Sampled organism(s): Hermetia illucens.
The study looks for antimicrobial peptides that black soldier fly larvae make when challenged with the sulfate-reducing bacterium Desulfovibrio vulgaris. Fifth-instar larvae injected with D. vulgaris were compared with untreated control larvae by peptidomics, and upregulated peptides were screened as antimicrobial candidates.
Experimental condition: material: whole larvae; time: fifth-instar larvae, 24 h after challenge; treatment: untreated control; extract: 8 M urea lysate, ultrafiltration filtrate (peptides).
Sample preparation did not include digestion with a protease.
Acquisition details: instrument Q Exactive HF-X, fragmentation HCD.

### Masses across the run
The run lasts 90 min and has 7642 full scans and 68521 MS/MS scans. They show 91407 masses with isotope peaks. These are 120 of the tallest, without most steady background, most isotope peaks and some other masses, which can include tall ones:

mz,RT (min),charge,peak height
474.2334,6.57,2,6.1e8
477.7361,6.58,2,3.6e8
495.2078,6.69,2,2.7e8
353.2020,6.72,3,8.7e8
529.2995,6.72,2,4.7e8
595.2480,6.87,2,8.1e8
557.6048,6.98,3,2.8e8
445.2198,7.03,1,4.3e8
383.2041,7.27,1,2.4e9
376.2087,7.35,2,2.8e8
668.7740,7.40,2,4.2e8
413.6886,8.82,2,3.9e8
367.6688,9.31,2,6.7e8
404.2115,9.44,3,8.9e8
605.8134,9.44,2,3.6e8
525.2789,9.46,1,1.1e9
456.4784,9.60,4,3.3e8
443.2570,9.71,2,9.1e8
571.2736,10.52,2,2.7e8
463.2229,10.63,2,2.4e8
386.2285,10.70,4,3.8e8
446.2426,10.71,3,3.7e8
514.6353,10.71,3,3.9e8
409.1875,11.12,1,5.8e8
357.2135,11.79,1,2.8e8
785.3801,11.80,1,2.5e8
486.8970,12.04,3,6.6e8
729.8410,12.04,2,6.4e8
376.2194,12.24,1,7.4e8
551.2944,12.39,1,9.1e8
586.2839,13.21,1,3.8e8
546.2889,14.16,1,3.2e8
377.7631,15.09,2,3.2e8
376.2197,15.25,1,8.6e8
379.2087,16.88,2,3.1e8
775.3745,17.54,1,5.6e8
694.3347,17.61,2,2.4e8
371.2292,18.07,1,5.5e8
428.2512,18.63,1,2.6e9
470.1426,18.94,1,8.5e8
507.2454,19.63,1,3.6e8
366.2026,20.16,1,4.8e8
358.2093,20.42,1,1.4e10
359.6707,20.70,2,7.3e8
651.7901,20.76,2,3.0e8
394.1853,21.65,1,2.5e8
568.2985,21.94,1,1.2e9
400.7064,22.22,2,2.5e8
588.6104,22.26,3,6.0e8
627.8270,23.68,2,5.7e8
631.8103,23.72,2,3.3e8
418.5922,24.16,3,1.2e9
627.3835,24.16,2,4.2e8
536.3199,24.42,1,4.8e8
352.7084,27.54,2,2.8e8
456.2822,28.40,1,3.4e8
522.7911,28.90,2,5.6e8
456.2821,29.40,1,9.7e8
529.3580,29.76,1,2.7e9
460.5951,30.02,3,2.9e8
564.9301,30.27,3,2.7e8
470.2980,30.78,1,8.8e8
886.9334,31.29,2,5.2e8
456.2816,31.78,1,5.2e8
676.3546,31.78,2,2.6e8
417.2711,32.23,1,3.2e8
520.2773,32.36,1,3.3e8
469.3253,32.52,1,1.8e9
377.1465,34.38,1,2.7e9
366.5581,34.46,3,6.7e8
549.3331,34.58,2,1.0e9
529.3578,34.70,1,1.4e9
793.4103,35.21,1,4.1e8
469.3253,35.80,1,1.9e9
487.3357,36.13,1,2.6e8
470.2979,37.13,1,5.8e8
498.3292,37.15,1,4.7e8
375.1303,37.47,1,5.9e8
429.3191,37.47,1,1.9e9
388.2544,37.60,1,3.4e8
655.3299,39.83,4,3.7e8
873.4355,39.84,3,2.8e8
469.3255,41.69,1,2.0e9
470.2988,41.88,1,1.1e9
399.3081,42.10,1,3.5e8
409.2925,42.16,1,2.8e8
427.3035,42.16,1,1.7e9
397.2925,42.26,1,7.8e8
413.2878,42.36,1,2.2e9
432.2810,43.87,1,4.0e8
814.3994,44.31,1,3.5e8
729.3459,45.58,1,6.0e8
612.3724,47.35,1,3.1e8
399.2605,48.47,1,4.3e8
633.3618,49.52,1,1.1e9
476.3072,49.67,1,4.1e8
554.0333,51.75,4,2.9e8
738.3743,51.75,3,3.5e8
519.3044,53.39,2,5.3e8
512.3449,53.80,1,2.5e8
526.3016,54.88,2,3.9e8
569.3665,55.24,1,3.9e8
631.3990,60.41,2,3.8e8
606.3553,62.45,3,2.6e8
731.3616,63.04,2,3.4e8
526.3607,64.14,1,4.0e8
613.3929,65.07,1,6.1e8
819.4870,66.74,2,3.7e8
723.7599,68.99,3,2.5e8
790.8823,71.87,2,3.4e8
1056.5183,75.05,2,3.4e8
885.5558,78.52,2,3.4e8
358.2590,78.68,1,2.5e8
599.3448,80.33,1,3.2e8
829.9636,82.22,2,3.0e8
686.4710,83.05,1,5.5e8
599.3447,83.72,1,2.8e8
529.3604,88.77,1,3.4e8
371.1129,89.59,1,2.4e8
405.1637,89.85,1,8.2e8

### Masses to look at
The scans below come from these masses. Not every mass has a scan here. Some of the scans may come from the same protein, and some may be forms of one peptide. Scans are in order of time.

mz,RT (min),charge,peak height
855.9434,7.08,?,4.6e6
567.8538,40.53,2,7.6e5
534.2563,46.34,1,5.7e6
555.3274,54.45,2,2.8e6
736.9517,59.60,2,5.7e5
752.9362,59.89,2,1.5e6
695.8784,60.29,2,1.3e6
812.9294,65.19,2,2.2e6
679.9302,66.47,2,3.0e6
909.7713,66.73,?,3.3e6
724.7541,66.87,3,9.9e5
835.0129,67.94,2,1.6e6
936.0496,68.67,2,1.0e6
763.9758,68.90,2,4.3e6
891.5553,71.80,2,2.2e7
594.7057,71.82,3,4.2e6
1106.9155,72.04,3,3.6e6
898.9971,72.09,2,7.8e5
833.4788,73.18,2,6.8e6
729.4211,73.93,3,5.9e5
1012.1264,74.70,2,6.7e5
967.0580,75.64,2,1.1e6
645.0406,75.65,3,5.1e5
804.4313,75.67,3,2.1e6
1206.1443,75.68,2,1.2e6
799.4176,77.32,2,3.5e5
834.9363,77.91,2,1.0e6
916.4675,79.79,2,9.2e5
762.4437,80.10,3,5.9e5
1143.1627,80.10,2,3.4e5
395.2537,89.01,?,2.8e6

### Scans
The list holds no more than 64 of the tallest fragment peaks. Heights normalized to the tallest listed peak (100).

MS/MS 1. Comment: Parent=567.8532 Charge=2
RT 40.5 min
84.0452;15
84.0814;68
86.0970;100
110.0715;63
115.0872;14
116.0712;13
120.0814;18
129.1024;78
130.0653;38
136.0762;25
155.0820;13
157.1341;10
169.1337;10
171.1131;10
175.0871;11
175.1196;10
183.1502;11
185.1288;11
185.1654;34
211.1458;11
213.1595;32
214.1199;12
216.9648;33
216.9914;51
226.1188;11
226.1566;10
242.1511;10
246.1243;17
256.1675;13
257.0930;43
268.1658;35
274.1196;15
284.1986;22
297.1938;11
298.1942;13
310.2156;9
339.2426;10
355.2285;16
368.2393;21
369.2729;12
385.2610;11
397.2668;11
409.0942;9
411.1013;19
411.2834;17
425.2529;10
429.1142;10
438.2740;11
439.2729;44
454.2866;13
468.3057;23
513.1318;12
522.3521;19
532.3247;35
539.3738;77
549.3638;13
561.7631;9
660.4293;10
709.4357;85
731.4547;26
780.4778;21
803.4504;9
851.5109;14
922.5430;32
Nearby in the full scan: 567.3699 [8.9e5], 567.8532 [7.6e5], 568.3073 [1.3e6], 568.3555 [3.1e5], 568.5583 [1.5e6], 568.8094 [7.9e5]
Best candidate: LVAAAPVAPVAR [probable]
Protein: Uncharacterized protein (HERILL_LOCUS13490, A0A7R8Z003)
Assignments: immonium L/I 86.0970; y7 709.4357; int. APV 268.1658; a2 185.1654; b2 213.1595; y10 922.5430; b3 284.1986; y8 780.4778; b4 355.2285; y9 851.5109; int. AAA 214.1199; y1 175.1196; y4-17 425.2529; int. VAA 242.1511

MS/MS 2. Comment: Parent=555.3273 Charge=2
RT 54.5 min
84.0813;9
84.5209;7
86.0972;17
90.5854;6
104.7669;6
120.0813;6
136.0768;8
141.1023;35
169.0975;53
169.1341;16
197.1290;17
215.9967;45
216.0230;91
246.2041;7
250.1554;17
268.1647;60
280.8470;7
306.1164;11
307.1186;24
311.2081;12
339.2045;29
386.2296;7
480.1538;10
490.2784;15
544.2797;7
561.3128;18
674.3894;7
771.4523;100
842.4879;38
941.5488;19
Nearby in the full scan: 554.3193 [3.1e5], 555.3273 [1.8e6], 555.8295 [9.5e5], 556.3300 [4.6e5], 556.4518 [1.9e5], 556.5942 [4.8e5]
Best candidate: APVAPIAPFAR [confident]
Protein: Uncharacterized protein (HERILL_LOCUS13490, A0A7R8Z003)
Assignments: y7 771.4523; b3 268.1647; b2 169.0975; y8 842.4879; a2 141.1023; b4 339.2045; y9 941.5488; y5 561.3128; immonium L/I 86.0972; b3-18 250.1554; int. PV 197.1290; int. PV-28 169.1341; y4 490.2784; a4 311.2081; y6 674.3894; y5-17 544.2797; y7^2 386.2296; immonium F 120.0813

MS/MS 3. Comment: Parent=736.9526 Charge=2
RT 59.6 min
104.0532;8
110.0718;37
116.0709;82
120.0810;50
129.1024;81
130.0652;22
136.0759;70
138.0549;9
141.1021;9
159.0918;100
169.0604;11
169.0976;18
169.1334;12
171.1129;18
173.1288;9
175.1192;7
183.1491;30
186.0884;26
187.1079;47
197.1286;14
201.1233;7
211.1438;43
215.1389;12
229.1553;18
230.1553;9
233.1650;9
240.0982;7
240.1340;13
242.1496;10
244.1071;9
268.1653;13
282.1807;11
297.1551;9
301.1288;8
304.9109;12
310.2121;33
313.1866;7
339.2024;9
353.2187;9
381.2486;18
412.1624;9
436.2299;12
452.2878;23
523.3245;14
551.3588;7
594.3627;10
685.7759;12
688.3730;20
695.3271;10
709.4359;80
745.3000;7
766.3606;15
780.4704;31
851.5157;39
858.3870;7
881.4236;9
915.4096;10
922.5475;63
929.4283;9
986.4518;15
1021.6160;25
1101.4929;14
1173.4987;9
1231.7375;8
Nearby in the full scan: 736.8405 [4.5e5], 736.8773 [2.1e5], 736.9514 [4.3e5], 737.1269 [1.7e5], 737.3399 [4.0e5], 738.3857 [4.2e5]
Relative to scan 1, this peptide measures about 338.20 Da heavier. Shared peaks include that scan's y1, y7, y8, y9 and y10. Moved by the same mass: scan 1's b2 to 551.3588 (b6 here).
Best candidate: VAAPLVAAAPVAPVAR [confident]
Protein: Uncharacterized protein (HERILL_LOCUS13490, A0A7R8Z003)
Assignments: y7 709.4359; y10 922.5475; y9 851.5157; int. PLV 310.2121; y8 780.4704; y11 1021.6160; b5 452.2878; b2 171.1129; int. APLV 381.2486; int. PLVAAA 523.3245; int. APV 268.1653; int. AAP 240.1340; int. APL 282.1807; b3 242.1496; int. AAPL 353.2187; b4 339.2024; int. VAAA 313.1866; b6 551.3588; y1 175.1192

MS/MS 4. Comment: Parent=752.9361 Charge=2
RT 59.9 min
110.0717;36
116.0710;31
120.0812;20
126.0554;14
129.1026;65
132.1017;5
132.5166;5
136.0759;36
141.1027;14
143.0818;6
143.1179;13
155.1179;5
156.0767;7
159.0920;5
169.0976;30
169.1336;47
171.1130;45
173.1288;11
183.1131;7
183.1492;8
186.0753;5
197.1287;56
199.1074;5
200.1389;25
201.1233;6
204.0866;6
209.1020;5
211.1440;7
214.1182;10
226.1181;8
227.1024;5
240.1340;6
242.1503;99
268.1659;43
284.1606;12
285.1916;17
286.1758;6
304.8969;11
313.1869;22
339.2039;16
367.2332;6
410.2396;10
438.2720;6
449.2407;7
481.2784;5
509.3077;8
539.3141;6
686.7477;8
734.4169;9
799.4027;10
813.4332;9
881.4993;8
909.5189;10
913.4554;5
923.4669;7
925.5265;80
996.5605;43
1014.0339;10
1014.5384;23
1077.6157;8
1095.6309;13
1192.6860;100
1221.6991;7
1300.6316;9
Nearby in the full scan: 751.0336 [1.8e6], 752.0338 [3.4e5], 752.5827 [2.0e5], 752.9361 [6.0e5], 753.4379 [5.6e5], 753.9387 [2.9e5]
Best candidate: VAAAPVAPVARFAPAP [confident]
Protein: Uncharacterized protein (HERILL_LOCUS13490, A0A7R8Z003)
Assignments: y12 1192.6860; b3 242.1503; y9 925.5265; int. PV 197.1287; int. PV-28 169.1336; b2 171.1130; y10 996.5605; int. APV 268.1659; y1 116.0710; y2-18 169.0976; b4 313.1869; immonium F 120.0812; a4 285.1916; int. AAPV 339.2039; a2 143.1179; y11 1095.6309; y3 284.1606; b5 410.2396; int. AAA 214.1182; b6 509.3077; b13 1221.6991; int. VAPV 367.2332; int. AAP 240.1340; int. AA 143.0818

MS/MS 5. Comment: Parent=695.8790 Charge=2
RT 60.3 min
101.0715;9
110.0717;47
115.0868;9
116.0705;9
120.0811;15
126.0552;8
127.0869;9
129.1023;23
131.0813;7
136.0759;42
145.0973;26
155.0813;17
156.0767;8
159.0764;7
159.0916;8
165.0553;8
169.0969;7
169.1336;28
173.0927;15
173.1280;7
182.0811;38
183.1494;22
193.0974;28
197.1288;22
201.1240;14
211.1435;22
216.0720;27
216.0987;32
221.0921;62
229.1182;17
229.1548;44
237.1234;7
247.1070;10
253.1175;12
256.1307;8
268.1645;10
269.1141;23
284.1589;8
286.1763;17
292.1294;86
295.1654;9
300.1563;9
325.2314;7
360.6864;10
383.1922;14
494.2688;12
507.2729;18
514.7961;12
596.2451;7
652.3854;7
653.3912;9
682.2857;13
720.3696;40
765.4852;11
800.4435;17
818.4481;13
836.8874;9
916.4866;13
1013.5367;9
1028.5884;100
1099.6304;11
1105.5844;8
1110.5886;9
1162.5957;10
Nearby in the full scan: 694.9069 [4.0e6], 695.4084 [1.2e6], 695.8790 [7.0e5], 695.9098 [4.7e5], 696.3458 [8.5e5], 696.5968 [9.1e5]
Best candidate: GYAAPLARYAAGPL [confident]
Protein: Uncharacterized protein (HERILL_LOCUS13490, A0A7R8Z003)
Assignments: y10 1028.5884; b3 292.1294; b2 221.0921; y2 229.1548; immonium Y 136.0759; a2 193.0974; y2-18 211.1435; y3 286.1763; b8 800.4435; y8 818.4481; y10^2 514.7961; y11 1099.6304; b12 1162.5957; y3-18 268.1645; b11 1105.5844

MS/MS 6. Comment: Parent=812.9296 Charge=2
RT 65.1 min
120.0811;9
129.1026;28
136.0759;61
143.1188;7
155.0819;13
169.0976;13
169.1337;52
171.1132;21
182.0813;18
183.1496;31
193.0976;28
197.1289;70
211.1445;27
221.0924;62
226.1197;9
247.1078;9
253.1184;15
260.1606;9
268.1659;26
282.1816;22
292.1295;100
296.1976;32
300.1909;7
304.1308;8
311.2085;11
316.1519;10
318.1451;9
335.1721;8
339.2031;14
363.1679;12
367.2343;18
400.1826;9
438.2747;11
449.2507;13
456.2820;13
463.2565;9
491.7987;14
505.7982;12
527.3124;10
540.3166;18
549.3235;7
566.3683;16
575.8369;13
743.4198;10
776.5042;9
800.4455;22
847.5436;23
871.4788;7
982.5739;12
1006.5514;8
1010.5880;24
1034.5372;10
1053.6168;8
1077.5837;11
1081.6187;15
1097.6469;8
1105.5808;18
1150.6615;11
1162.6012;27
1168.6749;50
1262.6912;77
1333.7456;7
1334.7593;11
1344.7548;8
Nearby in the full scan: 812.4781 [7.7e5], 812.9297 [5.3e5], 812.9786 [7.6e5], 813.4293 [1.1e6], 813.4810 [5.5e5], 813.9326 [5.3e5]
Compared with scan 5, the neutral mass is about 234.10 Da heavier. Recurring here: that scan's b2, b3, b8, b11 and b12. Moved by the same mass: scan 5's y2 to 463.2565 (y4 here), y10 to 1262.6912 (y12 here).
Best candidate: GYAAPLARYAAGPLAY [confident]
Protein: Uncharacterized protein (HERILL_LOCUS13490, A0A7R8Z003)
Assignments: b3 292.1295; y12 1262.6912; b2 221.0924; immonium Y 136.0759; a2 193.0976; b12 1162.6012; int. GPL 268.1659; int. APL 282.1816; b8 800.4455; y1 182.0813; b11 1105.5808; y2 253.1184; int. AGPL 339.2031; b4 363.1679; a11 1077.5837; b10 1034.5372; int. AGP 226.1197; y4 463.2565; a4 335.1721; a10 1006.5514

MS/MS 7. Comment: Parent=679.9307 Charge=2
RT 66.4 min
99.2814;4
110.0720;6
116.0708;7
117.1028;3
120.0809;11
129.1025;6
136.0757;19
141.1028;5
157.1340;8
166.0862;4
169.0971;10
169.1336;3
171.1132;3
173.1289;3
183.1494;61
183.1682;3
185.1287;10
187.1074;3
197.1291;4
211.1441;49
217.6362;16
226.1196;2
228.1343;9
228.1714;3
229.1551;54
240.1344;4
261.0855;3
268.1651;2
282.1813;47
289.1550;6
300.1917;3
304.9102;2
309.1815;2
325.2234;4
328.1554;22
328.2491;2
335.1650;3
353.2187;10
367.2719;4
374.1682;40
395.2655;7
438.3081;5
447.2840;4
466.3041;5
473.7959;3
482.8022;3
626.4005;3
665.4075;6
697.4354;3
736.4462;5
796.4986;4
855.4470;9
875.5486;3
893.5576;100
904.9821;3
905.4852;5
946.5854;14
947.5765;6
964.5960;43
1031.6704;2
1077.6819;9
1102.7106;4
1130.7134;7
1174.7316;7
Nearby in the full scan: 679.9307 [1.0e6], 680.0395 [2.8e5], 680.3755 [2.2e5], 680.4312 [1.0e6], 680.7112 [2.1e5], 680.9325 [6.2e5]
Best candidate: IAPIAPVARVAAPL [confident]
Protein: Uncharacterized protein (HERILL_LOCUS13490, A0A7R8Z003)
Assignments: y9 893.5576; y2 229.1551; y2-18 211.1441; b3 282.1813; y10 964.5960; y4-18 353.2187; int. AP 169.0971; b2 185.1287; y11 1077.6819; a2 157.1340; b12 1130.7134; y12 1174.7316; b4 395.2655; y10-17 947.5765; int. AP-28 141.1028; b5 466.3041; a5 438.3081; a12 1102.7106; int. PV 197.1291; a4 367.2719; int. AAP 240.1344; y8 796.4986; y9^2 447.2840; y3 300.1917; int. PV-28 169.1336; y10^2 482.8022; int. VA 171.1132; y6 626.4005; y7 697.4354; int. APV 268.1651

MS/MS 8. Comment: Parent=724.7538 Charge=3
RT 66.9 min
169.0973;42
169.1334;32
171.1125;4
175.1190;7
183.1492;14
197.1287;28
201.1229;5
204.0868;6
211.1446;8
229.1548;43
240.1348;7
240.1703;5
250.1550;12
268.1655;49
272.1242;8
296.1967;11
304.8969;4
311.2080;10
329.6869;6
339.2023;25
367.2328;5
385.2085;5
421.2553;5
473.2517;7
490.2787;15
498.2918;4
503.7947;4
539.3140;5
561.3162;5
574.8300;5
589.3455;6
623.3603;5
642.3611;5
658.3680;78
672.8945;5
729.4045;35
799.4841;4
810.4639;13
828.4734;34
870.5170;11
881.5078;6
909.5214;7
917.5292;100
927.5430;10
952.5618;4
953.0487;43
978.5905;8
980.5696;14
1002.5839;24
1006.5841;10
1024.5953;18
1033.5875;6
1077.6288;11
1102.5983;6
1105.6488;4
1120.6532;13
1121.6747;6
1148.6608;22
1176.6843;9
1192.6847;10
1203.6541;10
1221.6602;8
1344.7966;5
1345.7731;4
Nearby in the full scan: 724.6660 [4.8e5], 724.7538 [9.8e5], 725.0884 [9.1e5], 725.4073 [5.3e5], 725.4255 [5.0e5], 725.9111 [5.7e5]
Best candidate: APVAPVARFAPAPVVAPAPFAR [confident]
Protein: Uncharacterized protein (HERILL_LOCUS13490, A0A7R8Z003)
Assignments: y18^2 917.5292; y6 658.3680; b3 268.1655; y19^2 953.0487; b2 169.0973; y7 729.4045; y8 828.4734; int. PV-28 169.1334; int. PV 197.1287; b4 339.2023; y20^2 1002.5839; b12 1148.6608; y10 1024.5953; y4 490.2787; b10 980.5696; b3-18 250.1550; b11 1077.6288; int. PVV 296.1967; y9 927.5430; a4 311.2080; y12 1192.6847; y4-17 473.2517; int. APA 240.1348; y1 175.1190; b19-18^2 881.5078; y6^2 329.6869; b13^2 623.3603; b11^2 539.3140; b12^2 574.8300; b14^2 672.8945; y5 561.3162; a3 240.1703; int. VAPV 367.2328
Apparently also in the isolation window: GLLHPAPLAYSTPL (2+, m/z 725.41): b2 171.1125; y2 229.1548; b4 421.2553; b6 589.3455; b8 799.4841; b9 870.5170; b10 1033.5875; b12 1221.6602

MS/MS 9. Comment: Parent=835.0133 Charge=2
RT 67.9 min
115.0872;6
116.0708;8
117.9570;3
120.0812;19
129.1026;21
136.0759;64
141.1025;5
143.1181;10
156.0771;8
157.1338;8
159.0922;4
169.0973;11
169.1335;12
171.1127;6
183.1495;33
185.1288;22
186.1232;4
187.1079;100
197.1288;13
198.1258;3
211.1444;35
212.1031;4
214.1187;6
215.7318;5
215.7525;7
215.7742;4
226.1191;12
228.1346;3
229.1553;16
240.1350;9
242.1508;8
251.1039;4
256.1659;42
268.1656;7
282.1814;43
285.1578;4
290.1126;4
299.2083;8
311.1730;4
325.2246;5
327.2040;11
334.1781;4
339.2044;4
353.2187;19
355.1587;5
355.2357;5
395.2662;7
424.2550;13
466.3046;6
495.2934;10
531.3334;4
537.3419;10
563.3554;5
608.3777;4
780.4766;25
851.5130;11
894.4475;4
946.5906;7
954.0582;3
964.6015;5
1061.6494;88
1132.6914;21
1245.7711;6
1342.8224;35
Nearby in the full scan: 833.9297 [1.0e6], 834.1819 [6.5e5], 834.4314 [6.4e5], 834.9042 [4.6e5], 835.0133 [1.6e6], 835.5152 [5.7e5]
Best candidate: IAAAPIAPIAPVARVAAP [confident]
Protein: Uncharacterized protein (HERILL_LOCUS13490, A0A7R8Z003)
Assignments: y2 187.1079; y11 1061.6494; int. API 282.1814; b3 256.1659; y14 1342.8224; int. PI 211.1444; int. PI-28 183.1495; y8 780.4766; b2 185.1288; y12 1132.6914; int. AAPI 353.2187; b5 424.2550; int. PV 197.1288; int. PV-28 169.1335; y9 851.5130; y2-18 169.0973; b4 327.2040; int. VA-28 143.1181; b6 537.3419; y3-18 240.1350; a4 299.2083; y1 116.0708; a2 157.1338; int. VAA 242.1508; int. APV 268.1656; int. IAPI 395.2662; int. VA 171.1127; y13 1245.7711; int. AAA 214.1187; y10 964.6015; int. PIAPIA 563.3554; y4-18 339.2044; y11^2 531.3334; b7 608.3777; int. AAAP 311.1730

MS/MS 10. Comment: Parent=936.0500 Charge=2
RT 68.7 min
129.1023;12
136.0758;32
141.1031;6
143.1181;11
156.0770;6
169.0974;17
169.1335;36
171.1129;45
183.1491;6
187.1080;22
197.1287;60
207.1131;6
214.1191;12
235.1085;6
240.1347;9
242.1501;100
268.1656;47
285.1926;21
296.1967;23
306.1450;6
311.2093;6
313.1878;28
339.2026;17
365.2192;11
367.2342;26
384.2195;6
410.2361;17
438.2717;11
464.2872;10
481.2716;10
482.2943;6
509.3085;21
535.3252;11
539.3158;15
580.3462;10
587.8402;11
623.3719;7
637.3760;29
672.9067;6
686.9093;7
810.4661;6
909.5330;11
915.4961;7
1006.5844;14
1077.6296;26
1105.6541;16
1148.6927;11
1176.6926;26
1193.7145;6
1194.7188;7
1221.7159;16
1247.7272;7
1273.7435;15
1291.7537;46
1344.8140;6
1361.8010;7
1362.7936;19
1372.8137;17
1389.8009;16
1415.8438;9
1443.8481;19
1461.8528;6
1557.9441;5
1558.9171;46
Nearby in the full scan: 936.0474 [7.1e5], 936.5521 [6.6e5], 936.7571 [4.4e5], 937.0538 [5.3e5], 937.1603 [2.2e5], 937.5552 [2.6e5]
Relative to scan 4, this peptide measures about 366.23 Da heavier. Recurring here: scan 4's b2, b3, b4, b5, b6 and b13. Shifted by that mass: that scan's y1 to 482.2943 (y5 here), y9 to 1291.7537 (y13 here), y10 to 1362.7936 (y14 here), y11 to 1461.8528 (y15 here), y12 to 1558.9171 (y16 here).
Best candidate: VAAAPVAPVARFAPAPVVAP [confident]
Protein: Uncharacterized protein (HERILL_LOCUS13490, A0A7R8Z003)
Assignments: b3 242.1501; y3-18 268.1656; y16 1558.9171; y13 1291.7537; b2 171.1129; b4 313.1878; y4-18 367.2342; int. PVV 296.1967; y2 187.1080; b6 509.3085; a4 285.1926; y14 1362.7936; int. AAPV 339.2026; b5 410.2361; y2-18 169.0974; b13 1221.7159; b15 1389.8009; int. AAA 214.1191; int. PVAP 365.2192; a2 143.1181; int. PVAPVA 535.3252; b7 580.3462; int. PVAPV 464.2872; int. AAP 240.1347; a15 1361.8010; a13 M+1 1194.7188; a13 1193.7145; y5 482.2943; y15 1461.8528

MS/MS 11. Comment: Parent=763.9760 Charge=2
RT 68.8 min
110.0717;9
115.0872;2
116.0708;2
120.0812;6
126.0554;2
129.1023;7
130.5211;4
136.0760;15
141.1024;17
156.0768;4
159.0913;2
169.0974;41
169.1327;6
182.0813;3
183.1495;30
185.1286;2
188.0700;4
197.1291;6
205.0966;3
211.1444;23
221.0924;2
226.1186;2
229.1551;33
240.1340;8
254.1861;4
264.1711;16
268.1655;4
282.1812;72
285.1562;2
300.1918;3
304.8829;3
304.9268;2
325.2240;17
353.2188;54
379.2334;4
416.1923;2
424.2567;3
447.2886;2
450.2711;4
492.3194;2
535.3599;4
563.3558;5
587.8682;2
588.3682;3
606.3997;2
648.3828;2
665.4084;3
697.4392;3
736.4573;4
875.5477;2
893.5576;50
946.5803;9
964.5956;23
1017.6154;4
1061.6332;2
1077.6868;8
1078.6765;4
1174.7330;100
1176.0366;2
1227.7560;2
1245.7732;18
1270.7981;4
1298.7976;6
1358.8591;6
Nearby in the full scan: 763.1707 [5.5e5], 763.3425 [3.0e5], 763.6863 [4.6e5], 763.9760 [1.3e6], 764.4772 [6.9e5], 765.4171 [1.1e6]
Compared with scan 7, the neutral mass is about 168.09 Da heavier. Recurring here: scan 7's y2, y3, y7, y9, y10, y11 and y12. Shifted by that mass: scan 7's b2 to 353.2188 (b4 here), b3 to 450.2711 (b5 here), b4 to 563.3558 (b6 here), b12 to 1298.7976 (b14 here).
Best candidate: APIAPIAPVARVAAPL [confident]
Protein: Uncharacterized protein (HERILL_LOCUS13490, A0A7R8Z003)
Assignments: y12 1174.7330; b3 282.1812; b4 353.2188; y9 893.5576; b2 169.0974; y2 229.1551; y10 964.5956; y2-18 211.1444; y13 1245.7732; a4 325.2240; a2 141.1024; b3-18 264.1711; int. AAP 240.1340; y11 1077.6868; int. PV 197.1291; y14 1358.8591; int. PV-28 169.1327; b14 1298.7976; b6 563.3558; int. PIAP 379.2334; b5 450.2711; int. APV 268.1655; a6 535.3599; a3 254.1861; a14 1270.7981; y3 300.1918; y7 697.4392; b13 1227.7560; int. IA 185.1286; y12^2 587.8682; int. PIAPI 492.3194

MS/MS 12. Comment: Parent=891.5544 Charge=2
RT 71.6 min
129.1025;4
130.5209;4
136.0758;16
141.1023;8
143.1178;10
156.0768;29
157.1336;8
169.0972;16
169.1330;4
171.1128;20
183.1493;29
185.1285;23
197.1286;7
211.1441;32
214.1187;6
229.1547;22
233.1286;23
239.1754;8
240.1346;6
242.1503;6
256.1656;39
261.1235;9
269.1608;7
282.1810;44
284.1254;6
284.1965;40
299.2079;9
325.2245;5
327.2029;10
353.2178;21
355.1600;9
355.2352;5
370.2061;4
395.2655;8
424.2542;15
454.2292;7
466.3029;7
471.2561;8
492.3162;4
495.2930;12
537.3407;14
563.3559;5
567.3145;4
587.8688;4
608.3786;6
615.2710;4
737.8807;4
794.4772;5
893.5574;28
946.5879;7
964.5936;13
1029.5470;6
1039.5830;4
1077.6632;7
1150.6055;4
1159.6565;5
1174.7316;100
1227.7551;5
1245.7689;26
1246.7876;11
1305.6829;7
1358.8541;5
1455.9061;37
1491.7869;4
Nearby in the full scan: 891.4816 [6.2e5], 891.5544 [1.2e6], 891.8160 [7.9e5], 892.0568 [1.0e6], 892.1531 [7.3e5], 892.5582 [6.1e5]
Relative to scan 9, this peptide measures about 113.08 Da heavier. Recurring here: scan 9's b2, b3, b4, b5, b6 and b7. Moved by the same mass, divided by the ion's charge: that scan's y1 to 229.1547 (y2 here), y8 to 893.5574 (y9 here), y9 to 964.5936 (y10 here), y11 to 1174.7316 (y12 here), y11^2 to 587.8688 (y12^2 here).
Best candidate: IAAAPIAPIAPVARVAAPL [confident]
Protein: Uncharacterized protein (HERILL_LOCUS13490, A0A7R8Z003)
Assignments: y12 1174.7316; y3-18 282.1810; b3 256.1656; y15 1455.9061; y2-18 211.1441; y9 893.5574; y13 1245.7689; b2 185.1285; y2 229.1547; y4-18 353.2178; int. VA 171.1128; int. AP 169.0972; b5 424.2542; b6 537.3407; y10 964.5936; b4 327.2029; int. VA-28 143.1178; a4 299.2079; int. IAPI 395.2655; a2 157.1336; int. AP-28 141.1023; int. PV 197.1286; b7 608.3786; int. AAP 240.1346; int. AAA 214.1187; int. VAA 242.1503; int. PIAPIA 563.3559; y14 1358.8541; y12^2 587.8688; int. PV-28 169.1330; int. PIAPI 492.3162

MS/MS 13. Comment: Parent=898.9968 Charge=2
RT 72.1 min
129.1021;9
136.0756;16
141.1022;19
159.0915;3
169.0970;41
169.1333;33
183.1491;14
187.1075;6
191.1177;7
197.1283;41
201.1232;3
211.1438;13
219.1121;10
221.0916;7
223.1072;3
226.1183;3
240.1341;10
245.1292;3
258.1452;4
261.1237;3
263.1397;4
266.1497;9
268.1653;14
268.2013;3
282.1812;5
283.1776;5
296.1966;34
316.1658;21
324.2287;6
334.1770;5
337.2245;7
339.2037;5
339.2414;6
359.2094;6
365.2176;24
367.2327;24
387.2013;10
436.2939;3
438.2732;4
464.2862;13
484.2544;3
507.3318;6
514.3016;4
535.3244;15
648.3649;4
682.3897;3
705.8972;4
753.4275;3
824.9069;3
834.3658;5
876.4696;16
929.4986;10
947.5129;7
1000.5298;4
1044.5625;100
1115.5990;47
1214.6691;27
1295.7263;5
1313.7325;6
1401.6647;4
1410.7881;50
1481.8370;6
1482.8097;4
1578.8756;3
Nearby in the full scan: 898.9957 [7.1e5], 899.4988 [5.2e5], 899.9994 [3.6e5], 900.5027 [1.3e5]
Best candidate: FAPAPVVAPAPFARFAAP [confident]
Protein: Uncharacterized protein (HERILL_LOCUS13490, A0A7R8Z003)
Assignments: y10 1044.5625; y14 1410.7881; y11 1115.5990; y2-18 169.0970; int. PV 197.1283; int. PVV 296.1966; int. PV-28 169.1333; y12 1214.6691; int. APVV 367.2327; int. PAPV 365.2176; b3 316.1658; y8 876.4696; int. PAPVVA 535.3244; int. APV 268.1653; int. PAPVV 464.2862; y3-18 240.1341; b4 387.2013; b2 219.1121; int. PAP 266.1497; y9 947.5129; a2 191.1177; y13 1313.7325; y2 187.1075; y15 1481.8370; a4 359.2094; int. VAPA 339.2037; y3 258.1452; y14^2 705.8972; int. PF 245.1292; b7 682.3897; y16 1578.8756; b8 753.4275; b5 484.2544

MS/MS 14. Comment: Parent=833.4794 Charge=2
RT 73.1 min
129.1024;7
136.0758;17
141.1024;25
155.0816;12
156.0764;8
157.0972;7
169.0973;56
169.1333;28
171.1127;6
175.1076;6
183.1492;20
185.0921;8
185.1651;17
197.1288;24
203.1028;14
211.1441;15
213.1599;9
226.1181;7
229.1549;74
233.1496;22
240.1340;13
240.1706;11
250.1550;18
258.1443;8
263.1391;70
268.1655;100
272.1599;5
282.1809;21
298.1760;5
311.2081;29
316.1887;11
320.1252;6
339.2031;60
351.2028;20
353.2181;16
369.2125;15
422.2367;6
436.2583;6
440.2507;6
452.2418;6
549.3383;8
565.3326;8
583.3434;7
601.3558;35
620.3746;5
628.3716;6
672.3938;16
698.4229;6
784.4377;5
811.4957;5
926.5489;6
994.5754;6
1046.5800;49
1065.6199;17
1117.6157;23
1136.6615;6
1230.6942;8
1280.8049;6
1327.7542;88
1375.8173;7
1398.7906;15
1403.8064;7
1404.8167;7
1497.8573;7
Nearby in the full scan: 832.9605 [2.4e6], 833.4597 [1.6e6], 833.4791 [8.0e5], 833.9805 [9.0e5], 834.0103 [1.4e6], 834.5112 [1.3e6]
Against scan 2, the neutral mass is about 556.30 Da heavier. Recurring here: scan 2's b2, b3 and b4. Shifted by that mass: scan 2's y4 to 1046.5800 (y10 here), y5 to 1117.6157 (y11 here), y6 to 1230.6942 (y12 here), y7 to 1327.7542 (y13 here), y8 to 1398.7906 (y14 here).
Best candidate: APVAPIAPFARAVAAPF [probable]
Protein: Uncharacterized protein (HERILL_LOCUS13490, A0A7R8Z003)
Assignments: b3 268.1655; y13 1327.7542; y2 263.1391; b4 339.2031; b2 169.0973; y10 1046.5800; a4 311.2081; int. PV-28 169.1333; a2 141.1024; int. PV 197.1288; y11 1117.6157; int. API 282.1809; int. PI-28 183.1492; b3-18 250.1550; int. APIA 353.2181; int. PI 211.1441; y14 1398.7906; int. AAP 240.1340; a3 240.1706; b6 549.3383; y12 1230.6942; b15 1403.8064; b15 M+1 1404.8167; y15 1497.8573; a15 1375.8173; b5 436.2583; int. VA 171.1127; b7 620.3746

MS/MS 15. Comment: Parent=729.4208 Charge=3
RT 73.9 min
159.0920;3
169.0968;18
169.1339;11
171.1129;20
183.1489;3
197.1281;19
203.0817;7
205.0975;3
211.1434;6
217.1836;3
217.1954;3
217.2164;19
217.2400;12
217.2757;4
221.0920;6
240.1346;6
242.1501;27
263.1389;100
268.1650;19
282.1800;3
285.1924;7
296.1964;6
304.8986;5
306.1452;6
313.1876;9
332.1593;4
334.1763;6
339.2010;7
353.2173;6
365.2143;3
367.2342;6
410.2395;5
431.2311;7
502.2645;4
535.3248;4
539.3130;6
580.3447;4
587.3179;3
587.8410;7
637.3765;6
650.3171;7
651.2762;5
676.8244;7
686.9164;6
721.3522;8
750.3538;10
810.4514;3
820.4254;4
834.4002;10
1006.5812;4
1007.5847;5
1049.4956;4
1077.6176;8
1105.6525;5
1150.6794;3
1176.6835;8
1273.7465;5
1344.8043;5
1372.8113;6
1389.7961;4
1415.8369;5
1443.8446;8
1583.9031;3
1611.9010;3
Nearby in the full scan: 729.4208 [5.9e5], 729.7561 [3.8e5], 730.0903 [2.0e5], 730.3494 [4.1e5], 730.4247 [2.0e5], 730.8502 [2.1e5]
Compared with scan 10, the neutral mass is about 315.16 Da heavier. Shared peaks include that scan's b2, b3, b4, b5, b7 and b15. Moved by the same mass: that scan's y2 to 502.2645 (y5 here).
Best candidate: VAAAPVAPVARFAPAPVVAPAPF [confident]
Protein: Uncharacterized protein (HERILL_LOCUS13490, A0A7R8Z003)
Assignments: y2 263.1389; b3 242.1501; b2 171.1129; int. APV 268.1650; b4 313.1876; int. AAPV 339.2010; y4 431.2311; a4 285.1924; int. AAP 240.1346; int. PVV 296.1964; int. VAPV 367.2342; y3 334.1763; b5 410.2395; y5 502.2645; b7 580.3447; b15 1389.7961; int. PVAPVA 535.3248; b12 1150.6794

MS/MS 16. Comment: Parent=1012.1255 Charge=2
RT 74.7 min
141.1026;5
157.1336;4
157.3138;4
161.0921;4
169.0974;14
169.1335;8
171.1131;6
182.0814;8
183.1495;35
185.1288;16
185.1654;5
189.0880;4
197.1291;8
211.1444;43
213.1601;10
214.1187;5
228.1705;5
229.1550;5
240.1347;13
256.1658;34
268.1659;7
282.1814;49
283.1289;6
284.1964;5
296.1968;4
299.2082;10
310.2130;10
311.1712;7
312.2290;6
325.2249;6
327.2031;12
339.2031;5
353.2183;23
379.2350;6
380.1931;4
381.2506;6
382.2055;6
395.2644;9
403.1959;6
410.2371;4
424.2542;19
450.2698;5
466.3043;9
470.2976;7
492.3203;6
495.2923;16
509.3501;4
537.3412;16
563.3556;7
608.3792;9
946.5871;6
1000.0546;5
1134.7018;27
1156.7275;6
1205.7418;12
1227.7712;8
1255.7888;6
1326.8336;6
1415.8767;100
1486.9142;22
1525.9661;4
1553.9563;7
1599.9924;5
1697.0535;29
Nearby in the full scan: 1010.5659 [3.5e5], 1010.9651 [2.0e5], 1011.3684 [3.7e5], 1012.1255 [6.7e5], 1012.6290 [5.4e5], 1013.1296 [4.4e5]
Relative to scan 12, the neutral mass is about 241.14 Da heavier. The peaks in common include scan 12's b2, b3, b4, b5, b6 and b7. Shifted by that mass: that scan's y2 to 470.2976 (y5 here), y9 to 1134.7018 (y12 here), y10 to 1205.7418 (y13 here), y12 to 1415.8767 (y15 here), y13 to 1486.9142 (y16 here).
Best candidate: IAAAPIAPIAPVARVAAPLVAA [confident]
Protein: Uncharacterized protein (HERILL_LOCUS13490, A0A7R8Z003)
Assignments: y15 1415.8767; int. API 282.1814; int. PI 211.1444; int. PI-28 183.1495; b3 256.1658; y18 1697.0535; y12 1134.7018; int. AAPI 353.2183; y16 1486.9142; b5 424.2542; b6 537.3412; b2 185.1288; int. AP 169.0974; int. AAP 240.1347; y13 1205.7418; b4 327.2031; int. LV 213.1601; a4 299.2082; int. PLV 310.2130; b7 608.3792; int. IAPI 395.2644; int. PV-28 169.1335; int. PV 197.1291; y5 470.2976; int. APV 268.1659; int. AAAP 311.1712; int. PIAPIA 563.3556; b17 1553.9563; int. VA 171.1131; int. IAPV 381.2506; int. PIAPI 492.3203; int. PIAP 379.2350; int. LV-28 185.1654; int. APVA 339.2031; int. LVA 284.1964; y17 1599.9924; int. AAA 214.1187; a3 228.1705; int. AP-28 141.1026; a17 1525.9661; a2 157.1336; y2 161.0921

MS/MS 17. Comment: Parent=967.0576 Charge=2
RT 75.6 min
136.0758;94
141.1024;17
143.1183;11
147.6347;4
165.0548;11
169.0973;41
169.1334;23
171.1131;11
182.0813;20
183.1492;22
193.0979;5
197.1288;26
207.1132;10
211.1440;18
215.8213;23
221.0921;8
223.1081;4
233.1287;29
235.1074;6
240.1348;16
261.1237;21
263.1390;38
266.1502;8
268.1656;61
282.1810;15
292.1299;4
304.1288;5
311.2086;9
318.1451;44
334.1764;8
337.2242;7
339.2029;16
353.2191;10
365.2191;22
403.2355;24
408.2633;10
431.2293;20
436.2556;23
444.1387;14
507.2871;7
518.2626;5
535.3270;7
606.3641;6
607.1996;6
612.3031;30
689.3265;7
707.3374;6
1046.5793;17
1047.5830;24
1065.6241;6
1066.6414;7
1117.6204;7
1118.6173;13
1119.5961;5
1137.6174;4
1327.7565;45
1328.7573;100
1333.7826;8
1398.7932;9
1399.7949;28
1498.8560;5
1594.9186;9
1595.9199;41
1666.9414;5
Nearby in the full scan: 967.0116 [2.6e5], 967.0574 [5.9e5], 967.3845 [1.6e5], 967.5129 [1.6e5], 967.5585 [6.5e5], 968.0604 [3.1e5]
Compared with scan 14, this peptide measures about 267.16 Da heavier. Shared peaks include scan 14's y2, y10, y11, y13 and y14. Moved by the same mass: that scan's b2 to 436.2556 (b5 here), b3 to 535.3270 (b6 here), b4 to 606.3641 (b7 here).
Best candidate: VAPAPVAPIAPFARAVAAPF [confident]
Protein: Uncharacterized protein (HERILL_LOCUS13490, A0A7R8Z003)
Assignments: b3 268.1656; y13 1327.7565; y2 263.1390; b5 436.2556; int. PAPV 365.2191; y10 1046.5793; b4 339.2029; int. APA 240.1348; int. API 282.1810; b2 171.1131; a2 143.1183; a5 408.2633; int. APIA 353.2191; y14 1398.7932; y16 1594.9186; a4 311.2086; int. PAP 266.1502; y3 334.1764; b6 535.3270; y11 1117.6204; b7 606.3641

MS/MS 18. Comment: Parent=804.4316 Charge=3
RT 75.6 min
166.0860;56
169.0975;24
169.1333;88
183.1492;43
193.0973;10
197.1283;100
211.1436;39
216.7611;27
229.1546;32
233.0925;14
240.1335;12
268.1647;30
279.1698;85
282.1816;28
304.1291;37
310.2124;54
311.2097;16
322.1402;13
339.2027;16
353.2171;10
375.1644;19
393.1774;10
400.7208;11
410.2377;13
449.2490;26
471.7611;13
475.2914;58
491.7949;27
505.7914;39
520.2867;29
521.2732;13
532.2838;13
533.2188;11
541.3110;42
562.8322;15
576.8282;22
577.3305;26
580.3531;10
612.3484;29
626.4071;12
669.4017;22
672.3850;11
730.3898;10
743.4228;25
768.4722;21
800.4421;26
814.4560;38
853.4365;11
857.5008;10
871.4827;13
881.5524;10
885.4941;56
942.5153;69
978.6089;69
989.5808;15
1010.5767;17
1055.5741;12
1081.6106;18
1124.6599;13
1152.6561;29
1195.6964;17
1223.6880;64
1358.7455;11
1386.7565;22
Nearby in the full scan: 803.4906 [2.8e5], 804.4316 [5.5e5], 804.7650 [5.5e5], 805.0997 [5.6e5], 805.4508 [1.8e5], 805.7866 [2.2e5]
Best candidate: AAPLARYAAGPLAYSAGYTAPVLF [confident]
Protein: Uncharacterized protein (HERILL_LOCUS13490, A0A7R8Z003)
Assignments: y2 279.1698; b10 942.5153; b13 1223.6880; y4 475.2914; y1 166.0860; b9 885.4941; int. PVL 310.2124; b8 814.4560; int. AYS-18 304.1291; int. GPL 268.1647; b11^2 520.2867; b13^2 612.3484; b12 1152.6561; int. APL 282.1816; b12^2 M+1 577.3305; b7 743.4228; b12^2 576.8282; b14 1386.7565; a13 1195.6964; int. AGPL 339.2027; a12 1124.6599; b10^2 471.7611; int. AYS 322.1402; b3 240.1335; int. PLARYA 672.3850; b6 580.3531; b4 353.2171; a9 857.5008; int. AYSA 393.1774

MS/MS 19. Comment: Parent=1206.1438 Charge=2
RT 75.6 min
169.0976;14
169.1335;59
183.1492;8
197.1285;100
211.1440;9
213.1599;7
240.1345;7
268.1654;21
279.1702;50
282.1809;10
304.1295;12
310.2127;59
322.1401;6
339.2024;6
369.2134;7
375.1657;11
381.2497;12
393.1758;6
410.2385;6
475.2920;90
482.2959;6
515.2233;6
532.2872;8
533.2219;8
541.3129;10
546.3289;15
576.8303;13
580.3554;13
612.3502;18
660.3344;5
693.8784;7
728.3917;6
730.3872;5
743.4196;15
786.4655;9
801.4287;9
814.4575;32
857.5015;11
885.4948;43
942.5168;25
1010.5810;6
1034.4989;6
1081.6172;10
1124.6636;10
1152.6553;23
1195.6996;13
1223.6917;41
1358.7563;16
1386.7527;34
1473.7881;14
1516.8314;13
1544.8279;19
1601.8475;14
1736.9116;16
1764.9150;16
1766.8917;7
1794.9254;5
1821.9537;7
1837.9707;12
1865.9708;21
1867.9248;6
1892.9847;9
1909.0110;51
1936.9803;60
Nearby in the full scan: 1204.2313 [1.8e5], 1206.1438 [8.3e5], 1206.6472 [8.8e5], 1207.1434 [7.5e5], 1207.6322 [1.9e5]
Same neutral mass as scan 18, in a different charge state and at about the same time. The peaks in common include that scan's b10, b12, b12^2, b13, b13^2, b14, y2 and y4.
Best candidate: AAPLARYAAGPLAYSAGYTAPVLF [confident]
Protein: Uncharacterized protein (HERILL_LOCUS13490, A0A7R8Z003)
Assignments: int. PV 197.1285; y4 475.2920; b20 1936.9803; int. PVL 310.2127; int. PV-28 169.1335; a20 1909.0110; y2 279.1702; b9 885.4948; b13 1223.6917; b14 1386.7527; b8 814.4575; b10 942.5168; b12 1152.6553; int. GPL 268.1654; b19 1865.9708; b16 1544.8279; b13^2 612.3502; a18 1736.9116; a14 1358.7563; b18 1764.9150; y5 546.3289; b7 743.4196; b15 1473.7881; b17 1601.8475; int. AP 169.0976; b6 580.3554; a16 1516.8314; a13 1195.6996; b12^2 576.8303; int. AYS-18 304.1295; a19 1837.9707; int. APVL 381.2497; a9 857.5015; int. APL 282.1809; a12 1124.6636; b17^2 801.4287; int. PL 211.1440; a8 786.4655; int. PL-28 183.1492; b14^2 693.8784; int. VL 213.1599; b3 240.1345; int. TAPV 369.2134; int. AGPL 339.2024; int. AYS 322.1401; int. AYSA 393.1758; b15-18^2 728.3917

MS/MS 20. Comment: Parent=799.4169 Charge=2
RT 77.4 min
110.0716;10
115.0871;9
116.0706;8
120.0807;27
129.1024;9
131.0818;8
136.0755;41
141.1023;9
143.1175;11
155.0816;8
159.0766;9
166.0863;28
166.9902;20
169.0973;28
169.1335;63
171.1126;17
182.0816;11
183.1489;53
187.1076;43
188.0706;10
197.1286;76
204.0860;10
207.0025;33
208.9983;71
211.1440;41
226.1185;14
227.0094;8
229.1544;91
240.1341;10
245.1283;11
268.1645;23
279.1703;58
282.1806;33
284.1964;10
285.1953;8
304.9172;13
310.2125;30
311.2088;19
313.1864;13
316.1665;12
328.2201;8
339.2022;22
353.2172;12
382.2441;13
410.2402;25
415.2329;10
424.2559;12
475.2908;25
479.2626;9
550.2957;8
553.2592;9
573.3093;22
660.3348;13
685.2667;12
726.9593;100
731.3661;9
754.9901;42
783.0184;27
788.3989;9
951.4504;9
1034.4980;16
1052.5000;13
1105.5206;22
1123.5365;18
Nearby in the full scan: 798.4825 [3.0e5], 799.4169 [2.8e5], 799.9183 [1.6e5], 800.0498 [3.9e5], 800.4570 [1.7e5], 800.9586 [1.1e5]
Compared with scan 18, this peptide measures about 813.45 Da lighter. Shared peaks include that scan's y1, y2 and y4. Shifted by that mass: that scan's b12 to 339.2022 (b4 here), b13 to 410.2402 (b5 here), b14 to 573.3093 (b6 here).
Best candidate: AGPLAYSAGYTAPVLF [confident]
Protein: Uncharacterized protein (HERILL_LOCUS13490, A0A7R8Z003)
Assignments: y2 279.1703; immonium Y 136.0755; int. PLA 282.1806; int. PVL 310.2125; y1 166.0863; immonium F 120.0807; y4 475.2908; b5 410.2402; int. GPL 268.1645; b6 573.3093; b12-18 1105.5206; b4 339.2022; a4 311.2088; b12 1123.5365; b11-18 1034.4980; b3 226.1185; a5 382.2441; b7 660.3348; b11 1052.5000; b8 731.3661; b10 951.4504; b9 788.3989

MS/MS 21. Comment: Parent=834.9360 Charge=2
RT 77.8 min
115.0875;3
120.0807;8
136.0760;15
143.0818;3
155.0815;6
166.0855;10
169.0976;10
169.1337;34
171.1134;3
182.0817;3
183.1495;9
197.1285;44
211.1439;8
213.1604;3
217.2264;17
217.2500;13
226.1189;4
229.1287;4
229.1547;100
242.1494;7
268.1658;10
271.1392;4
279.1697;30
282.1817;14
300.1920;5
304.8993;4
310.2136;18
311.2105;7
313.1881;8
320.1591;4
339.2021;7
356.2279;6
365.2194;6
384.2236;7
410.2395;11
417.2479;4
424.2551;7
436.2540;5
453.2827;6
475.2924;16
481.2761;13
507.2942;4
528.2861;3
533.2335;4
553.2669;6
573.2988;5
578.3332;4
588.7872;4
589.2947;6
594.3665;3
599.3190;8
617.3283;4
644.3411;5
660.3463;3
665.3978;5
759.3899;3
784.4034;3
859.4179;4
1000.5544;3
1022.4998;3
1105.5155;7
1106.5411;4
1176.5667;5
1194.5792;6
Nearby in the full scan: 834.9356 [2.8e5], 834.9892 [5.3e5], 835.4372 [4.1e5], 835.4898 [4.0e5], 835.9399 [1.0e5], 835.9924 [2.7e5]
Against scan 20, the neutral mass is about 71.04 Da heavier. The peaks in common include scan 20's y1, y2 and y4. Moved by the same mass: that scan's b4 to 410.2395 (b5 here), b5 to 481.2761 (b6 here), b6 to 644.3411 (b7 here), b10 to 1022.4998 (b11 here), b12 to 1194.5792 (b13 here).
Best candidate: AAGPLAYSAGYTAPVLF [confident]
Protein: Uncharacterized protein (HERILL_LOCUS13490, A0A7R8Z003)
Assignments: y2 279.1697; int. PVL 310.2136; y4 475.2924; immonium Y 136.0760; int. PLA 282.1817; b6 481.2761; b5 410.2395; int. GPL 268.1658; y1 166.0855; immonium F 120.0807; int. AGPL 339.2021; a6 453.2827; b13 1194.5792; b7 644.3411; b13-18 1176.5667; int. AGP 226.1189; b11 1022.4998; a2 115.0875; b2 143.0818; b9-18 784.4034

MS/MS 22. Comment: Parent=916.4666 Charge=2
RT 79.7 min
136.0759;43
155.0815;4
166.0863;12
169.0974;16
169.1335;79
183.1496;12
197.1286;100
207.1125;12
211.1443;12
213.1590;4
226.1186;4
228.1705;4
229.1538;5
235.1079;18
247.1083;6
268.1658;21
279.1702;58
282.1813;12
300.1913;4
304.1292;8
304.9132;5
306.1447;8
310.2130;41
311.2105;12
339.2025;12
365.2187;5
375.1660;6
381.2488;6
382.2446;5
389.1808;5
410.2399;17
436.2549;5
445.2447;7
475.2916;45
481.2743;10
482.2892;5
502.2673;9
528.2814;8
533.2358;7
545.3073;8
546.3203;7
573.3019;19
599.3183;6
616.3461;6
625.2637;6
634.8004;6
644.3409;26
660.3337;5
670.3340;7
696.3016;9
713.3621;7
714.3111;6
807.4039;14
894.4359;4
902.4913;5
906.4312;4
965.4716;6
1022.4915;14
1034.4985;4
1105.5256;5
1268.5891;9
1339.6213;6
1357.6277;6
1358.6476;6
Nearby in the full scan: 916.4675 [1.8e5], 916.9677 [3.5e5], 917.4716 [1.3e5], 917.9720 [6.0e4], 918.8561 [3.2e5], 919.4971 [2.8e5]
Relative to scan 21, this peptide measures about 163.06 Da heavier. Recurring here: that scan's y1, y2 and y4. Moved by the same mass: that scan's b2 to 306.1447 (b3 here), b5 to 573.3019 (b6 here), b6 to 644.3409 (b7 here), b7 to 807.4039 (b8 here).
Best candidate: YAAGPLAYSAGYTAPVLF [confident]
Protein: Uncharacterized protein (HERILL_LOCUS13490, A0A7R8Z003)
Assignments: y2 279.1702; y4 475.2916; immonium Y 136.0759; int. PVL 310.2130; b7 644.3409; int. GPL 268.1658; b6 573.3019; b2 235.1079; b11 1022.4915; b8 807.4039; int. AGPL 339.2025; y1 166.0863; a2 207.1125; int. PLA 282.1813; b13-18 1268.5891; a6 545.3073; b3 306.1447; int. PLAY 445.2447; int. APVL 381.2488; b10 965.4716; b14-18 1339.6213; a7 616.3461; b9 894.4359; int. AGP 226.1186

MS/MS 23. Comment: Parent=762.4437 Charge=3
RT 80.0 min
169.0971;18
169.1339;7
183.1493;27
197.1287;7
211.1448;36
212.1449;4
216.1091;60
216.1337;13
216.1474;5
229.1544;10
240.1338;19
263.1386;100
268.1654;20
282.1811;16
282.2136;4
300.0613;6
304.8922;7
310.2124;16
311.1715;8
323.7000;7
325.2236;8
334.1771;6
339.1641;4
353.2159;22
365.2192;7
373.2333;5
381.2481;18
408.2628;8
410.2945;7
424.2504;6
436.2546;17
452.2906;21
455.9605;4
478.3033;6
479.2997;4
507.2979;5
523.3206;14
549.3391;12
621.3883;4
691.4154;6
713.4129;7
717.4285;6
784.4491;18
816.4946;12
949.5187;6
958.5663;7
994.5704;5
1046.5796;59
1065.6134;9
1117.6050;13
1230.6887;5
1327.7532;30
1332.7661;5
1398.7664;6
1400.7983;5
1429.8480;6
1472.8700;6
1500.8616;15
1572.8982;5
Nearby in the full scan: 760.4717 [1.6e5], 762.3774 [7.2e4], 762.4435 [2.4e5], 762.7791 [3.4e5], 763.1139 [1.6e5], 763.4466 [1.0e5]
Compared with scan 17, this peptide measures about 352.21 Da heavier. Recurring here: scan 17's y2, y3, y10, y11, y13 and y14. Moved by the same mass: that scan's b2 to 523.3206 (b6 here), b4 to 691.4154 (b8 here), b7 to 958.5663 (b11 here).
Best candidate: AAPLVAPAPVAPIAPFARAVAAPF [confident]
Protein: Uncharacterized protein (HERILL_LOCUS13490, A0A7R8Z003)
Assignments: y2 263.1386; y10 1046.5796; y13 1327.7532; b4 353.2159; b5 452.2906; int. VAP 268.1654; b3 240.1338; int. APLV 381.2481; int. PAPVA 436.2546; int. APL 282.1811; int. PLV 310.2124; b6 523.3206; y11 1117.6050; int. PLVAPA 549.3391; a4 325.2236; b11 958.5663; int. PAPV 365.2192; y9 949.5187; y3 334.1771; int. PLVAP 478.3033; y14 1398.7664; b8 691.4154; y12 1230.6887

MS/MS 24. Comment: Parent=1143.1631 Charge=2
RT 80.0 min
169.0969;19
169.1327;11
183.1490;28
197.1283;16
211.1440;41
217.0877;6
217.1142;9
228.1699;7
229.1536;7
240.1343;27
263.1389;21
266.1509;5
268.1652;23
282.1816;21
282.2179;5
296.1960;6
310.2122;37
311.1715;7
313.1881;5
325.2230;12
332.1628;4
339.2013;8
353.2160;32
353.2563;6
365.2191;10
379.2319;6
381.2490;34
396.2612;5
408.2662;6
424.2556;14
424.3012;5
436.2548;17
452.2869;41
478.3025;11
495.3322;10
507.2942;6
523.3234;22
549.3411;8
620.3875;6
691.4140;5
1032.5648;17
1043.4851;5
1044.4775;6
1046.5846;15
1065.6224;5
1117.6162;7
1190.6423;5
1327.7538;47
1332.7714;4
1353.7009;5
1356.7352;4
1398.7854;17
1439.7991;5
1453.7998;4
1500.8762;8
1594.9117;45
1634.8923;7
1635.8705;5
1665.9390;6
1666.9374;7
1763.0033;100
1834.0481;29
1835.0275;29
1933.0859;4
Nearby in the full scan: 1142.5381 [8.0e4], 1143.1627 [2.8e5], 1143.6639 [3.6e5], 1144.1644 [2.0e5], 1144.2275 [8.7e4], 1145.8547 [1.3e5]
The same neutral mass as scan 23, at another charge and at about the same time. The peaks in common include scan 23's b5, b6, b8, y2, y10, y11, y13 and y14.
Best candidate: AAPLVAPAPVAPIAPFARAVAAPF [probable]
Protein: Uncharacterized protein (HERILL_LOCUS13490, A0A7R8Z003)
Assignments: y18 1763.0033; y13 1327.7538; y16 1594.9117; int. PL 211.1440; b5 452.2869; int. PLV 310.2122; int. APLV 381.2490; b4 353.2160; y19 1834.0481; int. PL-28 183.1490; b3 240.1343; int. VAP 268.1652; b6 523.3234; y2 263.1389; int. APL 282.1816; int. AP 169.0969; int. PAPVA 436.2548; y14 1398.7854; int. PV 197.1283; y10 1046.5846; a4 325.2230; int. PLVAP 478.3025; int. PV-28 169.1327; a6 495.3322; int. PAPV 365.2191; int. PLVAPA 549.3411; int. VAPA 339.2013; y11 1117.6162; y17 M+1 1666.9374; int. PIAP 379.2319; y17 1665.9390; b8 691.4140; int. PAP 266.1509; int. AVAA 313.1881

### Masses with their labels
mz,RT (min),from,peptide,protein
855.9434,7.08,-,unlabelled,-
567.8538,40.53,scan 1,LVAAAPVAPVAR,Uncharacterized protein (A0A7R8Z003)
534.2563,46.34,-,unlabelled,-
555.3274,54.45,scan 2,APVAPIAPFAR,Uncharacterized protein (A0A7R8Z003)
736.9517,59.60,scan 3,VAAPLVAAAPVAPVAR,Uncharacterized protein (A0A7R8Z003)
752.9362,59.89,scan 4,VAAAPVAPVARFAPAP,Uncharacterized protein (A0A7R8Z003)
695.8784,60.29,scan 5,GYAAPLARYAAGPL,Uncharacterized protein (A0A7R8Z003)
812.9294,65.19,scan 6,GYAAPLARYAAGPLAY,Uncharacterized protein (A0A7R8Z003)
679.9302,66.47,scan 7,IAPIAPVARVAAPL,Uncharacterized protein (A0A7R8Z003)
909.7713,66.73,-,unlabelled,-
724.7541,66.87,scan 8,APVAPVARFAPAPVVAPAPFAR,Uncharacterized protein (A0A7R8Z003)
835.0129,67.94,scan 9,IAAAPIAPIAPVARVAAP,Uncharacterized protein (A0A7R8Z003)
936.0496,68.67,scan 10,VAAAPVAPVARFAPAPVVAP,Uncharacterized protein (A0A7R8Z003)
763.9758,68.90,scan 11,APIAPIAPVARVAAPL,Uncharacterized protein (A0A7R8Z003)
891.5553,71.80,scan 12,IAAAPIAPIAPVARVAAPL,Uncharacterized protein (A0A7R8Z003)
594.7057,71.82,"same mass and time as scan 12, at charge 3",IAAAPIAPIAPVARVAAPL,Uncharacterized protein (A0A7R8Z003)
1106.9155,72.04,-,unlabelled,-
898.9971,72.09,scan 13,FAPAPVVAPAPFARFAAP,Uncharacterized protein (A0A7R8Z003)
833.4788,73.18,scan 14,APVAPIAPFARAVAAPF,Uncharacterized protein (A0A7R8Z003)
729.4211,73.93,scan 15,VAAAPVAPVARFAPAPVVAPAPF,Uncharacterized protein (A0A7R8Z003)
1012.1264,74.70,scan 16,IAAAPIAPIAPVARVAAPLVAA,Uncharacterized protein (A0A7R8Z003)
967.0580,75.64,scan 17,VAPAPVAPIAPFARAVAAPF,Uncharacterized protein (A0A7R8Z003)
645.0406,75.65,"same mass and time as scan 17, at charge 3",VAPAPVAPIAPFARAVAAPF,Uncharacterized protein (A0A7R8Z003)
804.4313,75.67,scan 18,AAPLARYAAGPLAYSAGYTAPVLF,Uncharacterized protein (A0A7R8Z003)
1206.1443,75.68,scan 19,AAPLARYAAGPLAYSAGYTAPVLF,Uncharacterized protein (A0A7R8Z003)
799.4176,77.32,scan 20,AGPLAYSAGYTAPVLF,Uncharacterized protein (A0A7R8Z003)
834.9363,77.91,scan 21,AAGPLAYSAGYTAPVLF,Uncharacterized protein (A0A7R8Z003)
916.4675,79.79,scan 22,YAAGPLAYSAGYTAPVLF,Uncharacterized protein (A0A7R8Z003)
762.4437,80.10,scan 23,AAPLVAPAPVAPIAPFARAVAAPF,Uncharacterized protein (A0A7R8Z003)
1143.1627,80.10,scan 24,AAPLVAPAPVAPIAPFARAVAAPF,Uncharacterized protein (A0A7R8Z003)
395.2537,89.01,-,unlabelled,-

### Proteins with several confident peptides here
- Scans 1, 2, 3, 4, 5, 6, 7, 8, 9, 10, 11, 12, 13, 14, 15, 16, 17, 18, 19, 20, 21, 22, 23 and 24: 22 peptides of Uncharacterized protein (HERILL_LOCUS13490, A0A7R8Z003). These scans cover residues 60-154 of its 154 residues.